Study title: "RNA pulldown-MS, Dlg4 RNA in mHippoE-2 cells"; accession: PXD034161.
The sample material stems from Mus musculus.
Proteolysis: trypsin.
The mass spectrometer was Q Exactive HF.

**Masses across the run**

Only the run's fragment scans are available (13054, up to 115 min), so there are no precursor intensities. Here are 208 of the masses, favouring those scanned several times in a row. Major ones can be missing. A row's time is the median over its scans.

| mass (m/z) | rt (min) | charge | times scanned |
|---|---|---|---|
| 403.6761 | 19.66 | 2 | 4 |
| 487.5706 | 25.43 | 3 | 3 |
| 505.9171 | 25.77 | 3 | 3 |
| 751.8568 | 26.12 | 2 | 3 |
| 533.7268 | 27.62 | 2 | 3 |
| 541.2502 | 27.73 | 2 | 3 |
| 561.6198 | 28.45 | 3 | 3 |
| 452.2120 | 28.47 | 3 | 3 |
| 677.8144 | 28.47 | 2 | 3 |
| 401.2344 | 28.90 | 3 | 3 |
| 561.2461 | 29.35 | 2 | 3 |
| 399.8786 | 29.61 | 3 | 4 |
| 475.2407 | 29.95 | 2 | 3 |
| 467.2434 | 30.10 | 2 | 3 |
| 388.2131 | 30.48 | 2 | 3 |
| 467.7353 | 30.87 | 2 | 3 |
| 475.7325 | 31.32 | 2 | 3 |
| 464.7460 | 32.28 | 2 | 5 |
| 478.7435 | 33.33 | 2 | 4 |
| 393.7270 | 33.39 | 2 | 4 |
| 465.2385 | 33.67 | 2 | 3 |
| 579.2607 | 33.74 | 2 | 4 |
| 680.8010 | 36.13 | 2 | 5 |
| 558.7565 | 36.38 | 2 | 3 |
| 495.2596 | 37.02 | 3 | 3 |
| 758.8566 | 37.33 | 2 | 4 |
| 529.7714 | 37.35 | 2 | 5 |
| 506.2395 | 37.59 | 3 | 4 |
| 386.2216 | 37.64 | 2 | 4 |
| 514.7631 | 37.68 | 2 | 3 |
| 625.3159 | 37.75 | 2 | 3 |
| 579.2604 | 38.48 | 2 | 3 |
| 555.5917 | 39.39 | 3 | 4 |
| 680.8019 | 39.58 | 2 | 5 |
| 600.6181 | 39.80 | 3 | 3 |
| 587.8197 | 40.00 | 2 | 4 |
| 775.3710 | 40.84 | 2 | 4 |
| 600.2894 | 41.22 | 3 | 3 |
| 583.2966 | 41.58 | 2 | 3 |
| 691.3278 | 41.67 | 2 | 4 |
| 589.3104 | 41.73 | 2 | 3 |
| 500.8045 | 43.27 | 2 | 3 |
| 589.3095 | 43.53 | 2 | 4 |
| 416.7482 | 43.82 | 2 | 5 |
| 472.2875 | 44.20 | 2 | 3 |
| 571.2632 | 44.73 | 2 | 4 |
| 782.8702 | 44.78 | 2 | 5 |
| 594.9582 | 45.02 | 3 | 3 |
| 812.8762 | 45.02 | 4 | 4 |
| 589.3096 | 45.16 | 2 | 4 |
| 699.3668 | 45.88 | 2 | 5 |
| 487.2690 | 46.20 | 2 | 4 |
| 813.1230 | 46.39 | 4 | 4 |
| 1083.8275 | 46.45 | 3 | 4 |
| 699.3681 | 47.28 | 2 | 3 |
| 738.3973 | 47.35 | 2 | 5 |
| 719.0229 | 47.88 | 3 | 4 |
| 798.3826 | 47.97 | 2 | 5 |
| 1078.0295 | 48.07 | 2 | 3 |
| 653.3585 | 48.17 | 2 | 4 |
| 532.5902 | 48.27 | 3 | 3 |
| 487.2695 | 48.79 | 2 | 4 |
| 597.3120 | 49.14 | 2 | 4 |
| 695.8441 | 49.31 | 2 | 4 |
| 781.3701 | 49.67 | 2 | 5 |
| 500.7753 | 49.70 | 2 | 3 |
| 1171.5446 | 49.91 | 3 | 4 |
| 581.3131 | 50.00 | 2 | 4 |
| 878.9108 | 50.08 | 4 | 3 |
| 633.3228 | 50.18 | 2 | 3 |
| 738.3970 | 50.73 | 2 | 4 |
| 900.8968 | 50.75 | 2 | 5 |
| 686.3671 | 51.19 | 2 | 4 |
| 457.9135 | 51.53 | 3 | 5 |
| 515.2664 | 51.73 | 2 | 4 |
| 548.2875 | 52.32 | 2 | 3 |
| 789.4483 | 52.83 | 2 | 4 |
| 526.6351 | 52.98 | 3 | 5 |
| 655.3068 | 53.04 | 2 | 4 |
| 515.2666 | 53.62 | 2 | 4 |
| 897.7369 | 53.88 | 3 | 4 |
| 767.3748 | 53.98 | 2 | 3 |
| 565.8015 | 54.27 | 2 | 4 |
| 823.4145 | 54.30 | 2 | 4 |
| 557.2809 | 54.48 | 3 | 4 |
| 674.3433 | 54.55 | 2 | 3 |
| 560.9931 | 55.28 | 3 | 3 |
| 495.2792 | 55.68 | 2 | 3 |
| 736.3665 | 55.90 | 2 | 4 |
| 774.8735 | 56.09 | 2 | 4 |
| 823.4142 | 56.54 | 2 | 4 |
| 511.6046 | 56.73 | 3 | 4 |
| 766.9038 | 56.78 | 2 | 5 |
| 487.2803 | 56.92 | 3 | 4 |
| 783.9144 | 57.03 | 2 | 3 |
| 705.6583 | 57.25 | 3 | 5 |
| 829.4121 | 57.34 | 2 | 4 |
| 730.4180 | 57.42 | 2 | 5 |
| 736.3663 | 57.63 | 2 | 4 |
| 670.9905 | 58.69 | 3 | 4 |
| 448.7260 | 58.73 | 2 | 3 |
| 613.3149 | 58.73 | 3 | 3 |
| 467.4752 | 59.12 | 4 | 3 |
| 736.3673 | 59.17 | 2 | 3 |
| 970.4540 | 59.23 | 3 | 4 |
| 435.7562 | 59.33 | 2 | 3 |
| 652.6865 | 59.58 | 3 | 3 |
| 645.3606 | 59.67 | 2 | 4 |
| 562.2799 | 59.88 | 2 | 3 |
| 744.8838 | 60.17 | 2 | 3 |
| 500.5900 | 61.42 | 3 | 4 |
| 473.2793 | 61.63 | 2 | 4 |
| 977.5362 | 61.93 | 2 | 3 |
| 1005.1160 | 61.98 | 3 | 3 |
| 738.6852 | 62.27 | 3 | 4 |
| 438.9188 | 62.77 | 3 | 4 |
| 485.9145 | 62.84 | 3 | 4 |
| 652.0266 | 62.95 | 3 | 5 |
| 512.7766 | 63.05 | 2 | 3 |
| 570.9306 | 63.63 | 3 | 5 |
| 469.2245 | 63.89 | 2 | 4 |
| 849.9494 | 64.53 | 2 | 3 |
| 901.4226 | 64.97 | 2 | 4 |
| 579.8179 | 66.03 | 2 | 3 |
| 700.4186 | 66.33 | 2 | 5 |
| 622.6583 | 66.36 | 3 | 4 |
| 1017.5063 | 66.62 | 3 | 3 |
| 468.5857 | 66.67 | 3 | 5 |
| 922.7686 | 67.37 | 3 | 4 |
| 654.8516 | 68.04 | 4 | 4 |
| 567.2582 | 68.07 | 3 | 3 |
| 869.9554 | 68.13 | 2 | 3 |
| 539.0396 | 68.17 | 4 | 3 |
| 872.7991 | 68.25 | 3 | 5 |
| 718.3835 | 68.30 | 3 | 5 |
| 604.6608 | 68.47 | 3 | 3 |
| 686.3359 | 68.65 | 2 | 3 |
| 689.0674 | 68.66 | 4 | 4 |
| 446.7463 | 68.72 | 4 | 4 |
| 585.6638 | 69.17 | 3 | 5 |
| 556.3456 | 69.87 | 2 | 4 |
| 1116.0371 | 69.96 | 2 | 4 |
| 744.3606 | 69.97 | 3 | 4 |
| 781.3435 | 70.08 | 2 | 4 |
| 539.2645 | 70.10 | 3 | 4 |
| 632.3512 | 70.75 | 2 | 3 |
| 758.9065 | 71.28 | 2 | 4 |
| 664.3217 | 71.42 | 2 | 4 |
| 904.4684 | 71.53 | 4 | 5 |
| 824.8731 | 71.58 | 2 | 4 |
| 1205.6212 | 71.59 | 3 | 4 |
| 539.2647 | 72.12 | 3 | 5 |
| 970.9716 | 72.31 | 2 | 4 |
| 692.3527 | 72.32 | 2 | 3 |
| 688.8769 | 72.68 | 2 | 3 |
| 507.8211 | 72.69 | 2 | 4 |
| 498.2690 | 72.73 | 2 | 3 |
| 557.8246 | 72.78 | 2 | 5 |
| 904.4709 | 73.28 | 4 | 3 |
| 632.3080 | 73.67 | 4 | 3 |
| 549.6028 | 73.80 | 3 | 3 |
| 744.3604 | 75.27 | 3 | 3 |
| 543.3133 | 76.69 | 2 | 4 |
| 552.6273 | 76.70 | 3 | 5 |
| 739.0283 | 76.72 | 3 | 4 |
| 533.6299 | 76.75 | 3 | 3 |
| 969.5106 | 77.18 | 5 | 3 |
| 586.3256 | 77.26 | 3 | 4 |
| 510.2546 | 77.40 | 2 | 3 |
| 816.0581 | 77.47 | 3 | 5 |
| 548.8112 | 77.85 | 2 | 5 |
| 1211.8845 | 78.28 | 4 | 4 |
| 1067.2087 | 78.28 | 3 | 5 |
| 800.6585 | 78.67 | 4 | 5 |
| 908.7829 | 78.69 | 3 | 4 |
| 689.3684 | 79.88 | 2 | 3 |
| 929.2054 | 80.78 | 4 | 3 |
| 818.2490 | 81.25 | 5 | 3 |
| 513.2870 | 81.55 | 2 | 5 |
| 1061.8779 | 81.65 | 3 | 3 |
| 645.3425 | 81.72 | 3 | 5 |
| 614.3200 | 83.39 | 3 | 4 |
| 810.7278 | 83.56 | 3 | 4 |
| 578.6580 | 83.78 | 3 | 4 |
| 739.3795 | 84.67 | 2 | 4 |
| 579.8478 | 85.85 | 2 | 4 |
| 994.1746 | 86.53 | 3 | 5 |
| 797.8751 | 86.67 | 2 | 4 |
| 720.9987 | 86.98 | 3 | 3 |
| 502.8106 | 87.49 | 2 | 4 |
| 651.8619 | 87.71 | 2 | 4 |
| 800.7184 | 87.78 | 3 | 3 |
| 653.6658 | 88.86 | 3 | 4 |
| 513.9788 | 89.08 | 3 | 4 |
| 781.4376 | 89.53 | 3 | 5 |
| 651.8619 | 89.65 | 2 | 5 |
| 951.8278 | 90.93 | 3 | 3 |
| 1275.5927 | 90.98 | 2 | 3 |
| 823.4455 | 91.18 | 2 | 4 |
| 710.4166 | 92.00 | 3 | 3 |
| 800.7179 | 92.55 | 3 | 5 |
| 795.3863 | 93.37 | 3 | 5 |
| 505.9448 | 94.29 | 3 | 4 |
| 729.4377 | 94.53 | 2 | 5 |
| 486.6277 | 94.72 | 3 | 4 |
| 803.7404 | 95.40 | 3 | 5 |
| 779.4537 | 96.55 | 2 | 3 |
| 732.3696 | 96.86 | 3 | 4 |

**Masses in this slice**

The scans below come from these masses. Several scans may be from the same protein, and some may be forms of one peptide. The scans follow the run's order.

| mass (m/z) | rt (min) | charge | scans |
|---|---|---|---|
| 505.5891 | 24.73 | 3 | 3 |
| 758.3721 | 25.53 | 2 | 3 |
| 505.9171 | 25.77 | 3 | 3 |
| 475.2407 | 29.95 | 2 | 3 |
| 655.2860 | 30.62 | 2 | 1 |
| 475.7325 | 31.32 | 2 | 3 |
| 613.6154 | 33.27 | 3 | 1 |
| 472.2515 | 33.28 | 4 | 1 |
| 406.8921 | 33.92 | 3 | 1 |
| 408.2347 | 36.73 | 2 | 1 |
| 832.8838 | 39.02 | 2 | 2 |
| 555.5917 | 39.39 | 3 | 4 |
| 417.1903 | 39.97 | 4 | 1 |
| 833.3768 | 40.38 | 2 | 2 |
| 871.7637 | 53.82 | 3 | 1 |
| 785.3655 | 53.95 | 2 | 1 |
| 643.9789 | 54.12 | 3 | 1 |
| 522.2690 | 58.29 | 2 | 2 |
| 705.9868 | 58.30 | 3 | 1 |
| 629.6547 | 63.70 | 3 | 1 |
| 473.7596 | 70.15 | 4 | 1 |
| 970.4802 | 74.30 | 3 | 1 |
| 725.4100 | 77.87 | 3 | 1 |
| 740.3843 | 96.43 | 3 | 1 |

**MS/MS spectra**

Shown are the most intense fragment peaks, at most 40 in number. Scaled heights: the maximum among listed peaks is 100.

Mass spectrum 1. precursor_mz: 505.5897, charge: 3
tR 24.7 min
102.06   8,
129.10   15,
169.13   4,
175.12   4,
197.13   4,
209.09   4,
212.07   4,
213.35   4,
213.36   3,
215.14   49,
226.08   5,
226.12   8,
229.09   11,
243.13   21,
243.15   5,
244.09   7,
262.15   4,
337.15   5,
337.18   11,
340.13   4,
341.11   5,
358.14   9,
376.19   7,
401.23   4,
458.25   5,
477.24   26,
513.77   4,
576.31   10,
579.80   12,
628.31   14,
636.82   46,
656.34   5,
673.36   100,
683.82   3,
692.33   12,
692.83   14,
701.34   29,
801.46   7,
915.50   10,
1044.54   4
Rank 1: LENNENKPVTNSR (near certain, 99%)
Source protein: YTH domain-containing family protein 2 (Ythdf2, Q91YT7)
Marked peaks:
m/z 102.06: immonium E
m/z 169.13: int PV-CO
m/z 175.12: y1+
m/z 197.13: int PV
m/z 215.14: a2+
m/z 226.08: int EN-H2O
m/z 229.09: int NN
m/z 243.13: b2+
m/z 243.15: int NK
m/z 244.09: int EN
m/z 262.15: y2+
m/z 337.18: y6++
m/z 340.13: int ENN-H2O
m/z 358.14: int ENN
m/z 376.19: y3+
m/z 401.23: y7++
m/z 458.25: y8++
m/z 477.24: y4+
m/z 513.77: y9-H2O++
m/z 576.31: y5+
m/z 579.80: y10++
m/z 628.31: y11-NH3++
m/z 636.82: y11++
m/z 656.34: y6-NH3+
m/z 673.36: y6+
m/z 692.33: y12-H2O++
m/z 692.83: y12-NH3++
m/z 701.34: y12++
m/z 801.46: y7+
m/z 915.50: y8+
m/z 1044.54: y9+

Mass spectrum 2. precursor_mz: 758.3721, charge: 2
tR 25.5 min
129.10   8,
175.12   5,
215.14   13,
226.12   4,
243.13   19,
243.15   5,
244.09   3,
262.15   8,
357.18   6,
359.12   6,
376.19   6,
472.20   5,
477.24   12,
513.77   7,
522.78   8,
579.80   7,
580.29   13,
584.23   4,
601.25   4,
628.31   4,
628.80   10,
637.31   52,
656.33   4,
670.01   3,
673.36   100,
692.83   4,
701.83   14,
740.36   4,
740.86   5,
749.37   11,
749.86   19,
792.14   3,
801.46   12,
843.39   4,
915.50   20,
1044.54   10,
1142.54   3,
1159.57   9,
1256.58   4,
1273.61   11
Compared with scan 1, the neutral mass is about 0.98 Da heavier. Shared peaks include scan 1's y1+, y2+, y3+, y4+, y6+, y7+, y8+ and y9+. Moved by the same mass, divided by the ion's charge: scan 1's y10++ to 580.29, y11++ to 637.31, y12++ to 701.83.
Rank 1: LENN(+0.98)ENKPVTNSR (near certain, 99%)
Source protein: YTH domain-containing family protein 2 (Ythdf2, Q91YT7)
Marked peaks:
m/z 175.12: y1+
m/z 215.14: a2+
m/z 243.13: b2+
m/z 243.15: int NK
m/z 244.09: int EN
m/z 262.15: y2+
m/z 357.18: b3+
m/z 359.12: int ENN(+0.98)
m/z 376.19: y3+
m/z 472.20: b4+
m/z 477.24: y4+
m/z 513.77: y9-H2O++
m/z 522.78: y9++
m/z 580.29: y10++
m/z 628.31: y11-H2O++
m/z 628.80: y11-NH3++
m/z 637.31: y11++
m/z 656.33: y6-NH3+
m/z 673.36: y6+
m/z 692.83: y12-H2O++
m/z 701.83: y12++
m/z 749.37: prec-H2O++
m/z 749.86: prec-NH3++
m/z 801.46: y7+
m/z 843.39: b7+
m/z 915.50: y8+
m/z 1044.54: y9+
m/z 1142.54: y10-NH3+
m/z 1159.57: y10+
m/z 1256.58: y11-NH3+
m/z 1273.61: y11+

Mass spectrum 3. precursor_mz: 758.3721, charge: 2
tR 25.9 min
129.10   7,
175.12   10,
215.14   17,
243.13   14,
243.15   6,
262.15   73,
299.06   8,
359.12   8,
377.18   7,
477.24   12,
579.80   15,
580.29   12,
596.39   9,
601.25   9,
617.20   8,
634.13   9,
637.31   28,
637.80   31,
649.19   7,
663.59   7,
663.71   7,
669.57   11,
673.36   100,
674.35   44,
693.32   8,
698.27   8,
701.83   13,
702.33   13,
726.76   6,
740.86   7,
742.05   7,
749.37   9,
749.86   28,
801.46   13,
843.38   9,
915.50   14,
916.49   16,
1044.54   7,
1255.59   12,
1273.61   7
Same precursor as scan 2 and at about the same time. A modification may sit on another residue here, which would move the fragments between the two sites. The peaks in common include that scan's y4+, y6+, y7+, y8+, y9+, y11+, y11++ and y12++.
Rank 1: LEN(+0.98)NENKPVTNSR (very likely, 85%) / LENN(+0.98)ENKPVTNSR (long shot, 15%)
Positional isomers that this scan does not fully resolve.
Source protein: YTH domain-containing family protein 2 (Ythdf2, Q91YT7)
Marked peaks (top candidate):
m/z 175.12: y1+
m/z 215.14: a2+
m/z 243.13: b2+
m/z 243.15: int NK
m/z 262.15: y2+
m/z 359.12: int EN(+0.98)N
m/z 477.24: y4+
m/z 579.80: y10++
m/z 601.25: b5+
m/z 637.31: y11++
m/z 673.36: y6+
m/z 693.32: y12-NH3++
m/z 698.27: b6-NH3+
m/z 701.83: y12++
m/z 749.37: prec-H2O++
m/z 749.86: prec-NH3++
m/z 801.46: y7+
m/z 843.38: b7+
m/z 915.50: y8+
m/z 1044.54: y9+
m/z 1273.61: y11+

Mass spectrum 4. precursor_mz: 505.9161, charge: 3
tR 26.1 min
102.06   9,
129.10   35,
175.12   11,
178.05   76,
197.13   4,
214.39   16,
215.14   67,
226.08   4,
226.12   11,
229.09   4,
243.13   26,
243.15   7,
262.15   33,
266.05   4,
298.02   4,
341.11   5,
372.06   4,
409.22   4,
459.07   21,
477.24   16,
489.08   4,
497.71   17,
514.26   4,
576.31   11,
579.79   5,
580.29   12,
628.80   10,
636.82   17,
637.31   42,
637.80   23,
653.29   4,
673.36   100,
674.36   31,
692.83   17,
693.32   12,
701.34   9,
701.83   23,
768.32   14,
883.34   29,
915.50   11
Rank 1: LENN(+0.98)ENKPVTNSR (toss-up, 45%) / LEN(+0.98)NENKPVTNSR (toss-up, 45%)
Positional isomers that this scan does not fully resolve.
Source protein: YTH domain-containing family protein 2 (Ythdf2, Q91YT7)
Marked peaks (top candidate):
m/z 102.06: immonium E
m/z 175.12: y1+
m/z 197.13: int PV
m/z 215.14: a2+
m/z 243.13: b2+
m/z 243.15: int NK
m/z 262.15: y2+
m/z 477.24: y4+
m/z 514.26: y9-NH3++
m/z 576.31: y5+
m/z 580.29: y10++
m/z 628.80: y11-NH3++
m/z 637.31: y11++
m/z 673.36: y6+
m/z 692.83: y12-H2O++
m/z 693.32: y12-NH3++
m/z 701.83: y12++
m/z 915.50: y8+

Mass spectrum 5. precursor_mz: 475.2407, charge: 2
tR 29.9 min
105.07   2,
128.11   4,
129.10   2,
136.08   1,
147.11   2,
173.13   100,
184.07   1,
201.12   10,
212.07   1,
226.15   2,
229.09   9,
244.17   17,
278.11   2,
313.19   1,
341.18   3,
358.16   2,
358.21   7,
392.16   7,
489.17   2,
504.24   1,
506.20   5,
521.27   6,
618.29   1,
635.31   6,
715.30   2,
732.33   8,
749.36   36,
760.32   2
Rank 1: SINNYNPK (near certain, 99%)
Source protein: YTH domain-containing family protein 2 (Ythdf2, Q91YT7)
Marked peaks:
m/z 129.10: y1-H2O+
m/z 136.08: immonium Y
m/z 147.11: y1+
m/z 173.13: a2+
m/z 201.12: b2+
m/z 226.15: y2-H2O+
m/z 229.09: int NN
m/z 244.17: y2+
m/z 278.11: int NY
m/z 341.18: y3-NH3+
m/z 358.21: y3+
m/z 392.16: int NNY
m/z 504.24: y4-NH3+
m/z 506.20: int NNYN
m/z 521.27: y4+
m/z 618.29: y5-NH3+
m/z 635.31: y5+
m/z 732.33: y6-NH3+
m/z 749.36: y6+

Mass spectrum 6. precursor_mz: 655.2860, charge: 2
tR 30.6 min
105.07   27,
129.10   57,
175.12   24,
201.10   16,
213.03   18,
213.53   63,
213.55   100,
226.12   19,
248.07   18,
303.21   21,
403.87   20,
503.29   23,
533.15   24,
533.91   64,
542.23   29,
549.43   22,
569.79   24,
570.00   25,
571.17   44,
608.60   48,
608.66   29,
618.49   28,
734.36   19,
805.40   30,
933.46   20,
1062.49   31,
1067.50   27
Rank 1: SC(+57.02)EQAC(+57.02)ASLQR (near certain, 99%)
Source protein: Probable helicase with zinc finger domain (Helz, Q6DFV5)
Marked peaks:
m/z 175.12: y1+
m/z 248.07: b2+
m/z 503.29: y4+
m/z 734.36: y6+
m/z 805.40: y7+
m/z 933.46: y8+
m/z 1062.49: y9+

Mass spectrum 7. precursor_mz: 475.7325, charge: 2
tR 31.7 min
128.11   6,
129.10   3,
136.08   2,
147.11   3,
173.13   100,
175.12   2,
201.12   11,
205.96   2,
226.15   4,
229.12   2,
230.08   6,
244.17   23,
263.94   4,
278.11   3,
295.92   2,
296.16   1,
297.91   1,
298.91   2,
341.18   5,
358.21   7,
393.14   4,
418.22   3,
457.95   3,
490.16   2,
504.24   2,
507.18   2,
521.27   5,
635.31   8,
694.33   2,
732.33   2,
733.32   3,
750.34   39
Relative to scan 5, the neutral mass is about 0.98 Da heavier. The peaks in common include that scan's b2+, y1+, y2+, y3+, y4+ and y5+. Moved by the same mass: that scan's y6+ to 750.34.
Rank 1: SIN(+0.98)NYNPK (near certain, 98%)
Source protein: YTH domain-containing family protein 2 (Ythdf2, Q91YT7)
Marked peaks:
m/z 129.10: y1-H2O+
m/z 136.08: immonium Y
m/z 147.11: y1+
m/z 173.13: a2+
m/z 201.12: b2+
m/z 226.15: y2-H2O+
m/z 229.12: int IN(+0.98)
m/z 230.08: int N(+0.98)N
m/z 244.17: y2+
m/z 278.11: int NY
m/z 341.18: y3-NH3+
m/z 358.21: y3+
m/z 393.14: int N(+0.98)NY
m/z 504.24: y4-NH3+
m/z 507.18: int N(+0.98)NYN
m/z 521.27: y4+
m/z 635.31: y5+
m/z 733.32: y6-NH3+
m/z 750.34: y6+

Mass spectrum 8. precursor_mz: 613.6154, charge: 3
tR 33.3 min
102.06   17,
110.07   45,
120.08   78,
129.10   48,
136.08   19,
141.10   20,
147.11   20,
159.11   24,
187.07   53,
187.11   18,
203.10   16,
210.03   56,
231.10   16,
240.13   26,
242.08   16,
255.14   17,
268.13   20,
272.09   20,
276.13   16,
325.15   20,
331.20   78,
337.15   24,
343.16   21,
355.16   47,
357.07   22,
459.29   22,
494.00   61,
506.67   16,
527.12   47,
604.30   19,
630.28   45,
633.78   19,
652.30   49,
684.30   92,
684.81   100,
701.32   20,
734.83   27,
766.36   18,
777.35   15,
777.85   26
Rank 1: EGVSVTEDESM(+15.99)AEKPSK (very likely, 90%)
Source protein: tRNA pseudouridine synthase Pus10 (Pus10, Q9D3U0)
Marked peaks:
m/z 102.06: a1+
m/z 129.10: y1-H2O+
m/z 147.11: y1+
m/z 187.07: b2+
m/z 268.13: b3-H2O+
m/z 331.20: y3+
m/z 355.16: b4-H2O+
m/z 459.29: y4+
m/z 633.78: y11++
m/z 652.30: y12-CH4SO++
m/z 684.30: y12++
m/z 684.81: y12++ isotope
m/z 777.35: y14++
m/z 777.85: y14++ isotope

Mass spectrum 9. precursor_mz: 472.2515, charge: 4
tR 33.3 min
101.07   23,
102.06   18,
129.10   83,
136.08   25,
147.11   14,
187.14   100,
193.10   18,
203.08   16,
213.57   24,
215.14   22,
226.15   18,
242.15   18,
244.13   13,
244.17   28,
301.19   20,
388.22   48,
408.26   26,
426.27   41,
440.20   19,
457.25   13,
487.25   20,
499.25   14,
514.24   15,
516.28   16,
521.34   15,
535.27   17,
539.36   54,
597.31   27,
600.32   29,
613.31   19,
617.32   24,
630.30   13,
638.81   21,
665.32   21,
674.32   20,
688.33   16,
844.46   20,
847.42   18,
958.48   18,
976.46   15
Rank 1: KPLSLAGDKETETQSGPK (near certain, 99%)
Source protein: tRNA 2'-phosphotransferase 1 (Trpt1, Q8K3A2)
Marked peaks:
m/z 101.07: immonium Q
m/z 102.06: immonium E
m/z 129.10: y1-H2O+
m/z 147.11: y1+
m/z 226.15: b2+
m/z 242.15: int LAG
m/z 244.13: int DK
m/z 244.17: y2+
m/z 301.19: y3+
m/z 388.22: y4+
m/z 408.26: b4-H2O+
m/z 426.27: b4+
m/z 499.25: y5-NH3+
m/z 516.28: y5+
m/z 521.34: b5-H2O+
m/z 539.36: b5+
m/z 617.32: y6+
m/z 630.30: y12-NH3++
m/z 638.81: y12++
m/z 674.32: y13++
m/z 847.42: y8+
m/z 976.46: y9+

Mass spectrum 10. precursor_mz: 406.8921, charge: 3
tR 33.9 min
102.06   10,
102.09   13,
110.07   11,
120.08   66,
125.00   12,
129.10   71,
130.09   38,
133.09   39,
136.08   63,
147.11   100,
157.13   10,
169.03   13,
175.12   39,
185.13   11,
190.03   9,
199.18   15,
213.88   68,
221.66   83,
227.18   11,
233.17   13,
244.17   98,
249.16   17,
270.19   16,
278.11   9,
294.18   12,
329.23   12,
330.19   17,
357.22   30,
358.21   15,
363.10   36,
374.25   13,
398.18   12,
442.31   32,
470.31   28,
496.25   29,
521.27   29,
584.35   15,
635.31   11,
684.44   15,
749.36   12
Compared with scan 5, this peptide measures about 269.19 Da heavier. Shared peaks include that scan's y1+, y2+, y3+, y4+, y5+ and y6+. Shifted by that mass: that scan's b2+ to 470.31 (b4+ here).
Rank 1: LRSINNYNPK (near certain, 99%)
Source protein: YTH domain-containing family protein 2 (Ythdf2, Q91YT7)
Marked peaks:
m/z 129.10: y1-H2O+
m/z 130.09: y1-NH3+
m/z 136.08: immonium Y
m/z 147.11: y1+
m/z 244.17: y2+
m/z 270.19: b2+
m/z 278.11: int NY
m/z 329.23: a3+
m/z 357.22: b3+
m/z 358.21: y3+
m/z 442.31: a4+
m/z 470.31: b4+
m/z 521.27: y4+
m/z 584.35: b5+
m/z 635.31: y5+
m/z 749.36: y6+

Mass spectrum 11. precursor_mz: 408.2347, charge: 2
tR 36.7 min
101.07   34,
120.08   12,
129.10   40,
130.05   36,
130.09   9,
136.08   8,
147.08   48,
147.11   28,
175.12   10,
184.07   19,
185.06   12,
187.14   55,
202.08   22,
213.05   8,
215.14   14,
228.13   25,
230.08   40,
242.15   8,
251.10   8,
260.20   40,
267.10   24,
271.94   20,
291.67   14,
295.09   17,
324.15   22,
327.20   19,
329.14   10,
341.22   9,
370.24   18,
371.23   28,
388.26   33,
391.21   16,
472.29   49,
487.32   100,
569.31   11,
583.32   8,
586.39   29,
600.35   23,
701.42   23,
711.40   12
Rank 1: NDVVQLK (near certain, 99%)
Source protein: tRNA pseudouridine synthase Pus10 (Pus10, Q9D3U0)
Marked peaks:
m/z 101.07: immonium Q
m/z 129.10: y1-H2O+
m/z 130.09: y1-NH3+
m/z 147.11: y1+
m/z 202.08: a2+
m/z 213.05: b2-NH3+
m/z 230.08: b2+
m/z 260.20: y2+
m/z 327.20: int VVQ
m/z 329.14: b3+
m/z 341.22: int VQL
m/z 370.24: y3-H2O+
m/z 371.23: y3-NH3+
m/z 388.26: y3+
m/z 487.32: y4+
m/z 586.39: y5+
m/z 701.42: y6+

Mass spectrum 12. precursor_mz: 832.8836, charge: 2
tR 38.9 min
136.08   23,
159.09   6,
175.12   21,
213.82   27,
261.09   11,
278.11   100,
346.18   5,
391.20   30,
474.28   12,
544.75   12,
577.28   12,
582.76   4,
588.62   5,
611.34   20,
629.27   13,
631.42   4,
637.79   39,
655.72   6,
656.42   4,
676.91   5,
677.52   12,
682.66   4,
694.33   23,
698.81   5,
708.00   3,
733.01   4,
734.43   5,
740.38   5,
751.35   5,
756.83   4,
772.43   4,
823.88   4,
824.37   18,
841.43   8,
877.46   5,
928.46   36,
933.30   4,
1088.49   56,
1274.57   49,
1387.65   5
Rank 1: YNIWC(+57.02)STEHGNKR (near certain, 99%)
Source protein: YTH domain-containing family protein 2 (Ythdf2, Q91YT7)
Marked peaks:
m/z 136.08: immonium Y
m/z 159.09: immonium W
m/z 175.12: y1+
m/z 261.09: b2-NH3+
m/z 278.11: b2+
m/z 391.20: b3+
m/z 474.28: y4+
m/z 544.75: y9++
m/z 577.28: b4+
m/z 611.34: y5+
m/z 629.27: y10-NH3++
m/z 637.79: y10++
m/z 694.33: y11++
m/z 740.38: y6+
m/z 751.35: y12++
m/z 823.88: prec-H2O++
m/z 824.37: prec-NH3++
m/z 841.43: y7+
m/z 928.46: y8+
m/z 1088.49: y9+
m/z 1274.57: y10+
m/z 1387.65: y11+

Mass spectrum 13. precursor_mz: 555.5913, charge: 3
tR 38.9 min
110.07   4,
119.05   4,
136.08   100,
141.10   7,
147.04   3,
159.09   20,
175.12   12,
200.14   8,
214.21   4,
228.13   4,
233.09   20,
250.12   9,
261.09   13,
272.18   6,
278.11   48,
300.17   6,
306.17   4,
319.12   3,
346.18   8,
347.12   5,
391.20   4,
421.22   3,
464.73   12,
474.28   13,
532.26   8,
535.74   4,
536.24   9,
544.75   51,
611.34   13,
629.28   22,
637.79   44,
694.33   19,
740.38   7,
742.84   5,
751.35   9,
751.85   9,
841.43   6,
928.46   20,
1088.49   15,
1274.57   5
The same neutral mass as scan 12, in a different charge state and at about the same time. Shared peaks include that scan's y7+, y8+, y9+, y9++, y10+, y10++, y11++ and y12++.
Rank 1: YNIWC(+57.02)STEHGNKR (near certain, 99%)
Source protein: YTH domain-containing family protein 2 (Ythdf2, Q91YT7)
Marked peaks:
m/z 110.07: immonium H
m/z 136.08: immonium Y
m/z 159.09: immonium W
m/z 175.12: y1+
m/z 200.14: int NI-CO
m/z 228.13: int NI
m/z 250.12: a2+
m/z 261.09: b2-NH3+
m/z 272.18: int IW-CO
m/z 278.11: b2+
m/z 300.17: int IW
m/z 306.17: y5++
m/z 319.12: int WC(+57.02)-CO
m/z 347.12: int WC(+57.02)
m/z 391.20: b3+
m/z 421.22: y7++
m/z 464.73: y8++
m/z 474.28: y4+
m/z 535.74: y9-H2O++
m/z 536.24: y9-NH3++
m/z 544.75: y9++
m/z 611.34: y5+
m/z 629.28: y10-NH3++
m/z 637.79: y10++
m/z 694.33: y11++
m/z 740.38: y6+
m/z 742.84: y12-NH3++
m/z 751.35: y12++
m/z 751.85: y12++ isotope
m/z 841.43: y7+
m/z 928.46: y8+
m/z 1088.49: y9+
m/z 1274.57: y10+

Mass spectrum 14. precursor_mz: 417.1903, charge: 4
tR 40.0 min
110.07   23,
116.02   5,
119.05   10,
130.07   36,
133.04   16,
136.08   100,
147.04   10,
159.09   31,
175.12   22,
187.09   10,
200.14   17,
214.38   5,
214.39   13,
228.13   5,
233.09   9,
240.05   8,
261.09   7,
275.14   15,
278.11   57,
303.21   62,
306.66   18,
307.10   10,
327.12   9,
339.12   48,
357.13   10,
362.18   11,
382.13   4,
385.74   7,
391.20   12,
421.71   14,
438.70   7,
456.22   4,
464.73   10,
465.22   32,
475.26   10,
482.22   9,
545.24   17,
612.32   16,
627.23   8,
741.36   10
Relative to scan 12, this peptide measures about 0.98 Da heavier. Recurring here: that scan's b2+, b3+ and y1+. Shifted by that mass, divided by the ion's charge: that scan's y4+ to 475.26, y5+ to 612.32, y6+ to 741.36, y9++ to 545.24.
Rank 1: YNIWC(+57.02)STEHGN(+0.98)KR (near certain, 99%)
Source protein: YTH domain-containing family protein 2 (Ythdf2, Q91YT7)
Marked peaks:
m/z 110.07: immonium H
m/z 133.04: immonium C(cam)
m/z 136.08: immonium Y
m/z 159.09: y4+++
m/z 175.12: y1+
m/z 200.14: int NI-CO
m/z 228.13: int NI
m/z 261.09: b2-NH3+
m/z 278.11: b2+
m/z 303.21: y2+
m/z 306.66: y5++
m/z 362.18: y6-H2O++
m/z 391.20: b3+
m/z 421.71: y7++
m/z 456.22: y8-H2O++
m/z 465.22: y8++
m/z 475.26: y4+
m/z 545.24: y9++
m/z 612.32: y5+
m/z 741.36: y6+

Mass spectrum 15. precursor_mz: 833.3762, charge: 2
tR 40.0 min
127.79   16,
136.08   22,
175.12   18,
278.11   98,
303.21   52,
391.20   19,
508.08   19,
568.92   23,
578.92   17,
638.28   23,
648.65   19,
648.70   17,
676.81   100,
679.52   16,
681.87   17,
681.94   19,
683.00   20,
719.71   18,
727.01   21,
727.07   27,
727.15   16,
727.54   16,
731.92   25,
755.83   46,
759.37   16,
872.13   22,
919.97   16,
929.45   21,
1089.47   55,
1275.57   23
The same neutral mass as scan 14, in a different charge state and at about the same time. Shared peaks include scan 14's b2+, b3+, y1+ and y2+.
Rank 1: YNIWC(+57.02)STEHGN(+0.98)KR (near certain, 99%)
Source protein: YTH domain-containing family protein 2 (Ythdf2, Q91YT7)
Marked peaks:
m/z 136.08: immonium Y
m/z 175.12: y1+
m/z 278.11: b2+
m/z 303.21: y2+
m/z 391.20: b3+
m/z 638.28: y10++
m/z 929.45: y8+
m/z 1089.47: y9+
m/z 1275.57: y10+

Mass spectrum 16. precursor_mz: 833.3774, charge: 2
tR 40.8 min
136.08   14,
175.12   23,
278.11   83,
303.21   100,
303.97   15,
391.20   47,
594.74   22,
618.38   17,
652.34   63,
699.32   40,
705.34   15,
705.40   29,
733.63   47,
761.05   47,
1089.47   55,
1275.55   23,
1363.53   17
The same precursor as scan 15. Shared peaks include scan 15's b2+, b3+, y1+, y2+, y9+ and y10+.
Rank 1: YNIWC(+57.02)STEHGN(+0.98)KR (very likely, 90%)
Source protein: YTH domain-containing family protein 2 (Ythdf2, Q91YT7)
Marked peaks:
m/z 136.08: immonium Y
m/z 175.12: y1+
m/z 278.11: b2+
m/z 303.21: y2+
m/z 391.20: b3+
m/z 1089.47: y9+
m/z 1275.55: y10+
m/z 1363.53: b11+

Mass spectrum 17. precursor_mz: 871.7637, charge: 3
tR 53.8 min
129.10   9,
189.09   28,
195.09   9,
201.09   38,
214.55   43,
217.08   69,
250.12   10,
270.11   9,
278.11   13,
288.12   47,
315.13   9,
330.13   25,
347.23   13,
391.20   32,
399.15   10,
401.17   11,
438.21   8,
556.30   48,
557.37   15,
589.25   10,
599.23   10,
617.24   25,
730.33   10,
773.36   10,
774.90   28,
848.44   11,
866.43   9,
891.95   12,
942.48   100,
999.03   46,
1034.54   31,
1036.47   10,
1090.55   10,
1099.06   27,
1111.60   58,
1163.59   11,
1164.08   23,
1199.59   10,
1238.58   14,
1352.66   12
Rank 1: SEAEEAITSFNGHKPPGSSEPITVK picked at isotope +1 (very likely, 90%)
Source protein: ELAV-like protein 1 (Elavl1, P70372)
Marked peaks:
m/z 129.10: y1-H2O+
m/z 189.09: a2+
m/z 217.08: b2+
m/z 270.11: b3-H2O+
m/z 288.12: b3+
m/z 330.13: int EAE
m/z 347.23: y3+
m/z 399.15: b4-H2O+
m/z 401.17: int AEEA
m/z 556.30: y11++
m/z 557.37: y5+
m/z 589.25: a6+
m/z 599.23: b6-H2O+
m/z 617.24: b6+
m/z 730.33: b7+
m/z 1111.60: y11+

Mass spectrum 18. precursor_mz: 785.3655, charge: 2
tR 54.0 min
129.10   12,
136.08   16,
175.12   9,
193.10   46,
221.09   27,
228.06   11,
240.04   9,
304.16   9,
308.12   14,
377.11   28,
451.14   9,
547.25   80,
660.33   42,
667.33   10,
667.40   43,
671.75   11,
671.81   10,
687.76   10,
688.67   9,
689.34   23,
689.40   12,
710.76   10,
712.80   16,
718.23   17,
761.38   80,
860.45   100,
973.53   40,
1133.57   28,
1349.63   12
Rank 1: GYSEC(+57.02)IVTIGGEER (near certain, 99%)
Source protein: Gigaxonin (Gan, Q8CA72)
Marked peaks:
m/z 136.08: immonium Y
m/z 175.12: y1+
m/z 193.10: a2+
m/z 221.09: b2+
m/z 304.16: y2+
m/z 308.12: b3+
m/z 377.11: int SEC(+57.02)
m/z 547.25: y5+
m/z 660.33: y6+
m/z 761.38: y7+
m/z 860.45: y8+
m/z 973.53: y9+
m/z 1133.57: y10+
m/z 1349.63: y12+

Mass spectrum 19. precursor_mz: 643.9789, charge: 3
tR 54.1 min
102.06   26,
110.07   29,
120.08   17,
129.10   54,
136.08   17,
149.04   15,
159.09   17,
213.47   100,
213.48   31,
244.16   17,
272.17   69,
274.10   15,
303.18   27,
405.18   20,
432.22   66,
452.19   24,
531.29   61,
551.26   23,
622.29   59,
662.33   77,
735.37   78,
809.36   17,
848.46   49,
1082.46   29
Rank 1: EGHQVALLSGEM(+15.99)MVEQR (very likely, 95%)
Source protein: ATP-dependent RNA helicase DDX19A (Ddx19a, Q61655)
Marked peaks:
m/z 102.06: a1+
m/z 110.07: immonium H
m/z 274.10: int SGE
m/z 303.18: y2+
m/z 405.18: y6++
m/z 432.22: y3+
m/z 452.19: b4+
m/z 531.29: y4+
m/z 551.26: b5+
m/z 622.29: b6+
m/z 662.33: y5+
m/z 735.37: b7+
m/z 809.36: y6+
m/z 848.46: b8+
m/z 1082.46: y9+

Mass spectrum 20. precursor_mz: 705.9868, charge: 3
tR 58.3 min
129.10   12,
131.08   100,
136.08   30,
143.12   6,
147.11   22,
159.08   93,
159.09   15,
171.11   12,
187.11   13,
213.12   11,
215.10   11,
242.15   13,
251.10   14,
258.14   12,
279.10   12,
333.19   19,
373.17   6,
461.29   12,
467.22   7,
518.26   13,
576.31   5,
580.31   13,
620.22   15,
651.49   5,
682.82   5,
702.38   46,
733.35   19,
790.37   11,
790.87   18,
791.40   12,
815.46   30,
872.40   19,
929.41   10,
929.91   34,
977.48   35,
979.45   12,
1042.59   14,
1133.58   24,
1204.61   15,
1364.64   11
Rank 1: SAVDYN(+0.98)TC(+57.02)AGVWSQDKWK (very likely, 95%)
Source protein: YTH domain-containing family protein 2 (Ythdf2, Q91YT7)
Marked peaks:
m/z 129.10: y1-H2O+
m/z 131.08: a2+
m/z 136.08: immonium Y
m/z 143.12: int AV-CO
m/z 147.11: y1+
m/z 159.08: b2+
m/z 159.09: immonium W
m/z 171.11: int AV
m/z 187.11: int VD-CO
m/z 215.10: int VD
m/z 251.10: int DY-CO
m/z 258.14: b3+
m/z 279.10: int DY
m/z 333.19: y2+
m/z 373.17: b4+
m/z 461.29: y3+
m/z 576.31: y4+
m/z 682.82: y11++
m/z 733.35: y12++
m/z 790.87: y13++
m/z 791.40: y6+
m/z 872.40: y14++
m/z 929.91: y15++
m/z 977.48: y7+
m/z 979.45: y16++
m/z 1133.58: y9+
m/z 1204.61: y10+
m/z 1364.64: y11+

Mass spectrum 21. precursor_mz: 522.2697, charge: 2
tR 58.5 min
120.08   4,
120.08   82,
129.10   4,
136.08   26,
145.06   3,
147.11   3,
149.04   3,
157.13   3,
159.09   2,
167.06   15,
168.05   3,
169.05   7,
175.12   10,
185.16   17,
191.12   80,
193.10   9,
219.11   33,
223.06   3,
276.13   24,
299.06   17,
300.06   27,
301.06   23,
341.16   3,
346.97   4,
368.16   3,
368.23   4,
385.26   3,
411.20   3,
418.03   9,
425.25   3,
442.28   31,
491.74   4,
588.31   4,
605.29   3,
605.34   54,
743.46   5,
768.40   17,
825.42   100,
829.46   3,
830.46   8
Rank 1: AFGYYGPLR (near certain, 99%)
Source protein: Serine/arginine-rich splicing factor 3 (Srsf3, P84104)
Marked peaks:
m/z 120.08: immonium F
m/z 136.08: immonium Y
m/z 175.12: y1+
m/z 191.12: a2+
m/z 219.11: b2+
m/z 276.13: b3+
m/z 368.16: int FGY
m/z 368.23: y3-NH3+
m/z 385.26: y3+
m/z 425.25: y4-NH3+
m/z 442.28: y4+
m/z 588.31: y5-NH3+
m/z 605.34: y5+
m/z 768.40: y6+
m/z 825.42: y7+

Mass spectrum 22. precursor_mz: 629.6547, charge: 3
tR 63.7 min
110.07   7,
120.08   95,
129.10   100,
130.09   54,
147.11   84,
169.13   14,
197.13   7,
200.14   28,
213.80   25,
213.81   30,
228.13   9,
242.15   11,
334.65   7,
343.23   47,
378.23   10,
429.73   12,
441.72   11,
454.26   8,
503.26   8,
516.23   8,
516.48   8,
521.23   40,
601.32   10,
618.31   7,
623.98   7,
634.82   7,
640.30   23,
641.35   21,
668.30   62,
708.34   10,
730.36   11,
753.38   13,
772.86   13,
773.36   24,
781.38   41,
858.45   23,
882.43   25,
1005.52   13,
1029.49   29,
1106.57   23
Rank 1: RGFC(+57.02)FITFKEEEPVK (near certain, 99%)
Source protein: Heterogeneous nuclear ribonucleoprotein D0 (Hnrnpd, Q60668)
Marked peaks:
m/z 120.08: immonium F
m/z 129.10: y1-H2O+
m/z 130.09: y1-NH3+
m/z 147.11: y1+
m/z 169.13: int PV-CO
m/z 197.13: int PV
m/z 334.65: b5++
m/z 343.23: y3+
m/z 429.73: y7++
m/z 441.72: b7++
m/z 454.26: y4-H2O+
m/z 503.26: y8++
m/z 516.23: int KEEE
m/z 521.23: b4+
m/z 601.32: y5+
m/z 623.98: prec-NH3+++
m/z 634.82: b10-H2O++
m/z 640.30: a5+
m/z 668.30: b5+
m/z 708.34: b11++
m/z 730.36: y6+
m/z 753.38: a6+
m/z 772.86: b12++
m/z 773.36: b12++ isotope
m/z 781.38: b6+
m/z 858.45: y7+
m/z 882.43: b7+
m/z 1005.52: y8+
m/z 1029.49: b8+
m/z 1106.57: y9+

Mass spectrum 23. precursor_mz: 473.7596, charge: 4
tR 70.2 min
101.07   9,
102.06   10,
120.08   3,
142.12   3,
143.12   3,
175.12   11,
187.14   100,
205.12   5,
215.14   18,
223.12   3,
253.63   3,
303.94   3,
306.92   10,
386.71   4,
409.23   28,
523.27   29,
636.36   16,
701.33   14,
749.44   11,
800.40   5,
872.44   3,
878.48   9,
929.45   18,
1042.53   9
Rank 1: TLGN(+0.98)GRPFAVELLNPHR (very likely, 85%)
Source protein: tRNA pseudouridine synthase Pus10 (Pus10, Q9D3U0)
Marked peaks:
m/z 102.06: immonium E
m/z 120.08: immonium F
m/z 175.12: y1+
m/z 187.14: a2+
m/z 205.12: y3++
m/z 215.14: b2+
m/z 253.63: y4-NH3++
m/z 409.23: y3+
m/z 523.27: y4+
m/z 636.36: y5+
m/z 749.44: y6+
m/z 878.48: y7+

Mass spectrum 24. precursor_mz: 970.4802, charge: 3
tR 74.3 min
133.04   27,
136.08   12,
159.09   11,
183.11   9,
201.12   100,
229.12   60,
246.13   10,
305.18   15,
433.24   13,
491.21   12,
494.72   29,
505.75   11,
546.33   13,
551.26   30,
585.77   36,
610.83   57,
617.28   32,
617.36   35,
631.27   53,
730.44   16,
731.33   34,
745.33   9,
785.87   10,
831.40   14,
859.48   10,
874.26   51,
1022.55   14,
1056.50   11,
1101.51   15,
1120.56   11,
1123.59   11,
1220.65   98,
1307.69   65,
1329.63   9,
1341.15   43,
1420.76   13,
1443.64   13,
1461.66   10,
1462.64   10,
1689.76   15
Rank 1: VEPADRYPQC(+57.02)LC(+57.02)LSPTYELALQTGK (near certain, 99%)
Source protein: ATP-dependent RNA helicase DDX19A (Ddx19a, Q61655)
Marked peaks:
m/z 133.04: immonium C(cam)
m/z 136.08: immonium Y
m/z 201.12: a2+
m/z 229.12: b2+
m/z 305.18: y3+
m/z 433.24: y4+
m/z 491.21: int PTYE
m/z 546.33: y5+
m/z 610.83: y11++
m/z 617.36: y6+
m/z 730.44: y7+
m/z 745.33: b12++
m/z 831.40: b7+
m/z 859.48: y8+
m/z 1022.55: y9+
m/z 1056.50: b9+
m/z 1123.59: y10+
m/z 1220.65: y11+
m/z 1307.69: y12+
m/z 1329.63: b11+
m/z 1341.15: y23++
m/z 1420.76: y13+
m/z 1689.76: b14+

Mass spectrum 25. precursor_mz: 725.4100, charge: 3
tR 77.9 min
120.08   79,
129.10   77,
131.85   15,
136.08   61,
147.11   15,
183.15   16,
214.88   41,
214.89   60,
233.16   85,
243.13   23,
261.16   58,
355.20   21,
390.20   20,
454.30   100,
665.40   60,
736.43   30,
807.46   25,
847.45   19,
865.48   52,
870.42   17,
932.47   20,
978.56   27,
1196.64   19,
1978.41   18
Rank 1: FLEPEKPELILEAPNPPLK (very likely, 90%)
Source protein: tRNA pseudouridine synthase Pus10 (Pus10, Q9D3U0)
Marked peaks:
m/z 120.08: immonium F
m/z 129.10: y1-H2O+
m/z 147.11: y1+
m/z 233.16: a2+
m/z 243.13: int LE
m/z 261.16: b2+
m/z 355.20: int PEK
m/z 390.20: b3+
m/z 454.30: y4+
m/z 665.40: y6+
m/z 736.43: y7+
m/z 865.48: y8+
m/z 978.56: y9+
m/z 1196.64: b10+

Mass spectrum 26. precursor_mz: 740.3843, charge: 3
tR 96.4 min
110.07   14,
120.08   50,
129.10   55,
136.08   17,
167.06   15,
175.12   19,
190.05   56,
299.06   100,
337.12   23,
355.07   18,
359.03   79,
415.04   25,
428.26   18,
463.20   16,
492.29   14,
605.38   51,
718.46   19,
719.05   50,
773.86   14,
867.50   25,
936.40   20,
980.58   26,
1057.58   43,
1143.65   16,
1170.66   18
Rank 1: KM(+15.99)ESSVEELISDHLLAVFR (very likely, 90%)
Source protein: tRNA pseudouridine synthase Pus10 (Pus10, Q9D3U0)
Marked peaks:
m/z 110.07: immonium H
m/z 120.08: immonium F
m/z 175.12: y1+
m/z 428.26: y7++
m/z 492.29: y4+
m/z 605.38: y5+
m/z 718.46: y6+
m/z 719.05: prec-CH4SO+++
m/z 936.40: b8+
m/z 1057.58: y9+
m/z 1170.66: y10+

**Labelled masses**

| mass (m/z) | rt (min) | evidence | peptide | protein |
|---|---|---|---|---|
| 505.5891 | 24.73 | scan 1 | LENNENKPVTNSR | Ythdf2 |
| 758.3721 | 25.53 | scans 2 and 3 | LENN(+0.98)ENKPVTNSR | Ythdf2 |
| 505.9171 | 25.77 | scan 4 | LENN(+0.98)ENKPVTNSR (site uncertain) | Ythdf2 |
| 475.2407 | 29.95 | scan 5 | SINNYNPK | Ythdf2 |
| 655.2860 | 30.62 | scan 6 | SC(+57.02)EQAC(+57.02)ASLQR | Helz |
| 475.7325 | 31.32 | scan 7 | SIN(+0.98)NYNPK | Ythdf2 |
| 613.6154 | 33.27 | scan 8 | EGVSVTEDESM(+15.99)AEKPSK | Pus10 |
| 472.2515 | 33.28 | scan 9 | KPLSLAGDKETETQSGPK | Trpt1 |
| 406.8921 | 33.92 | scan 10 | LRSINNYNPK | Ythdf2 |
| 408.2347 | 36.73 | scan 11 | NDVVQLK | Pus10 |
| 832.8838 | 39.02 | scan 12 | YNIWC(+57.02)STEHGNKR | Ythdf2 |
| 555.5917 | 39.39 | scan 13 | YNIWC(+57.02)STEHGNKR | Ythdf2 |
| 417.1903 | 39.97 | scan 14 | YNIWC(+57.02)STEHGN(+0.98)KR | Ythdf2 |
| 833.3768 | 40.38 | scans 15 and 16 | YNIWC(+57.02)STEHGN(+0.98)KR | Ythdf2 |
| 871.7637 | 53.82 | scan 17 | SEAEEAITSFNGHKPPGSSEPITVK picked at isotope +1 | Elavl1 |
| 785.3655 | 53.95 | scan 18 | GYSEC(+57.02)IVTIGGEER | Gan |
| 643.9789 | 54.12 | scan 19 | EGHQVALLSGEM(+15.99)MVEQR | Ddx19a |
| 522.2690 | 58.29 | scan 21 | AFGYYGPLR | Srsf3 |
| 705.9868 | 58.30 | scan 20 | SAVDYN(+0.98)TC(+57.02)AGVWSQDKWK | Ythdf2 |
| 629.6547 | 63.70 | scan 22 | RGFC(+57.02)FITFKEEEPVK | Hnrnpd |
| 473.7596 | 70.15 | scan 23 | TLGN(+0.98)GRPFAVELLNPHR | Pus10 |
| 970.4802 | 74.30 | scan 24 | VEPADRYPQC(+57.02)LC(+57.02)LSPTYELALQTGK | Ddx19a |
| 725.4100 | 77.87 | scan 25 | FLEPEKPELILEAPNPPLK | Pus10 |
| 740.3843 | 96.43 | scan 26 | KM(+15.99)ESSVEELISDHLLAVFR | Pus10 |

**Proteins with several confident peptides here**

- Scans 1, 2, 3, 4, 5, 7, 10, 12, 13, 14, 15, 16 and 20: 5 peptides of YTH domain-containing family protein 2 (Ythdf2, Q91YT7). These scans cover residues 392-401, 429-441, 475-492 and 515-527 of its 579 residues.
- Scans 8, 11, 23, 25 and 26: 5 peptides of tRNA pseudouridine synthase Pus10 (Pus10, Q9D3U0). These scans cover residues 51-69, 87-103, 175-181, 311-329 and 347-363 of its 527 residues.
- Scans 19 and 24: 2 peptides of ATP-dependent RNA helicase DDX19A (Ddx19a, Q61655). These scans cover residues 155-179 and 355-371 of its 478 residues.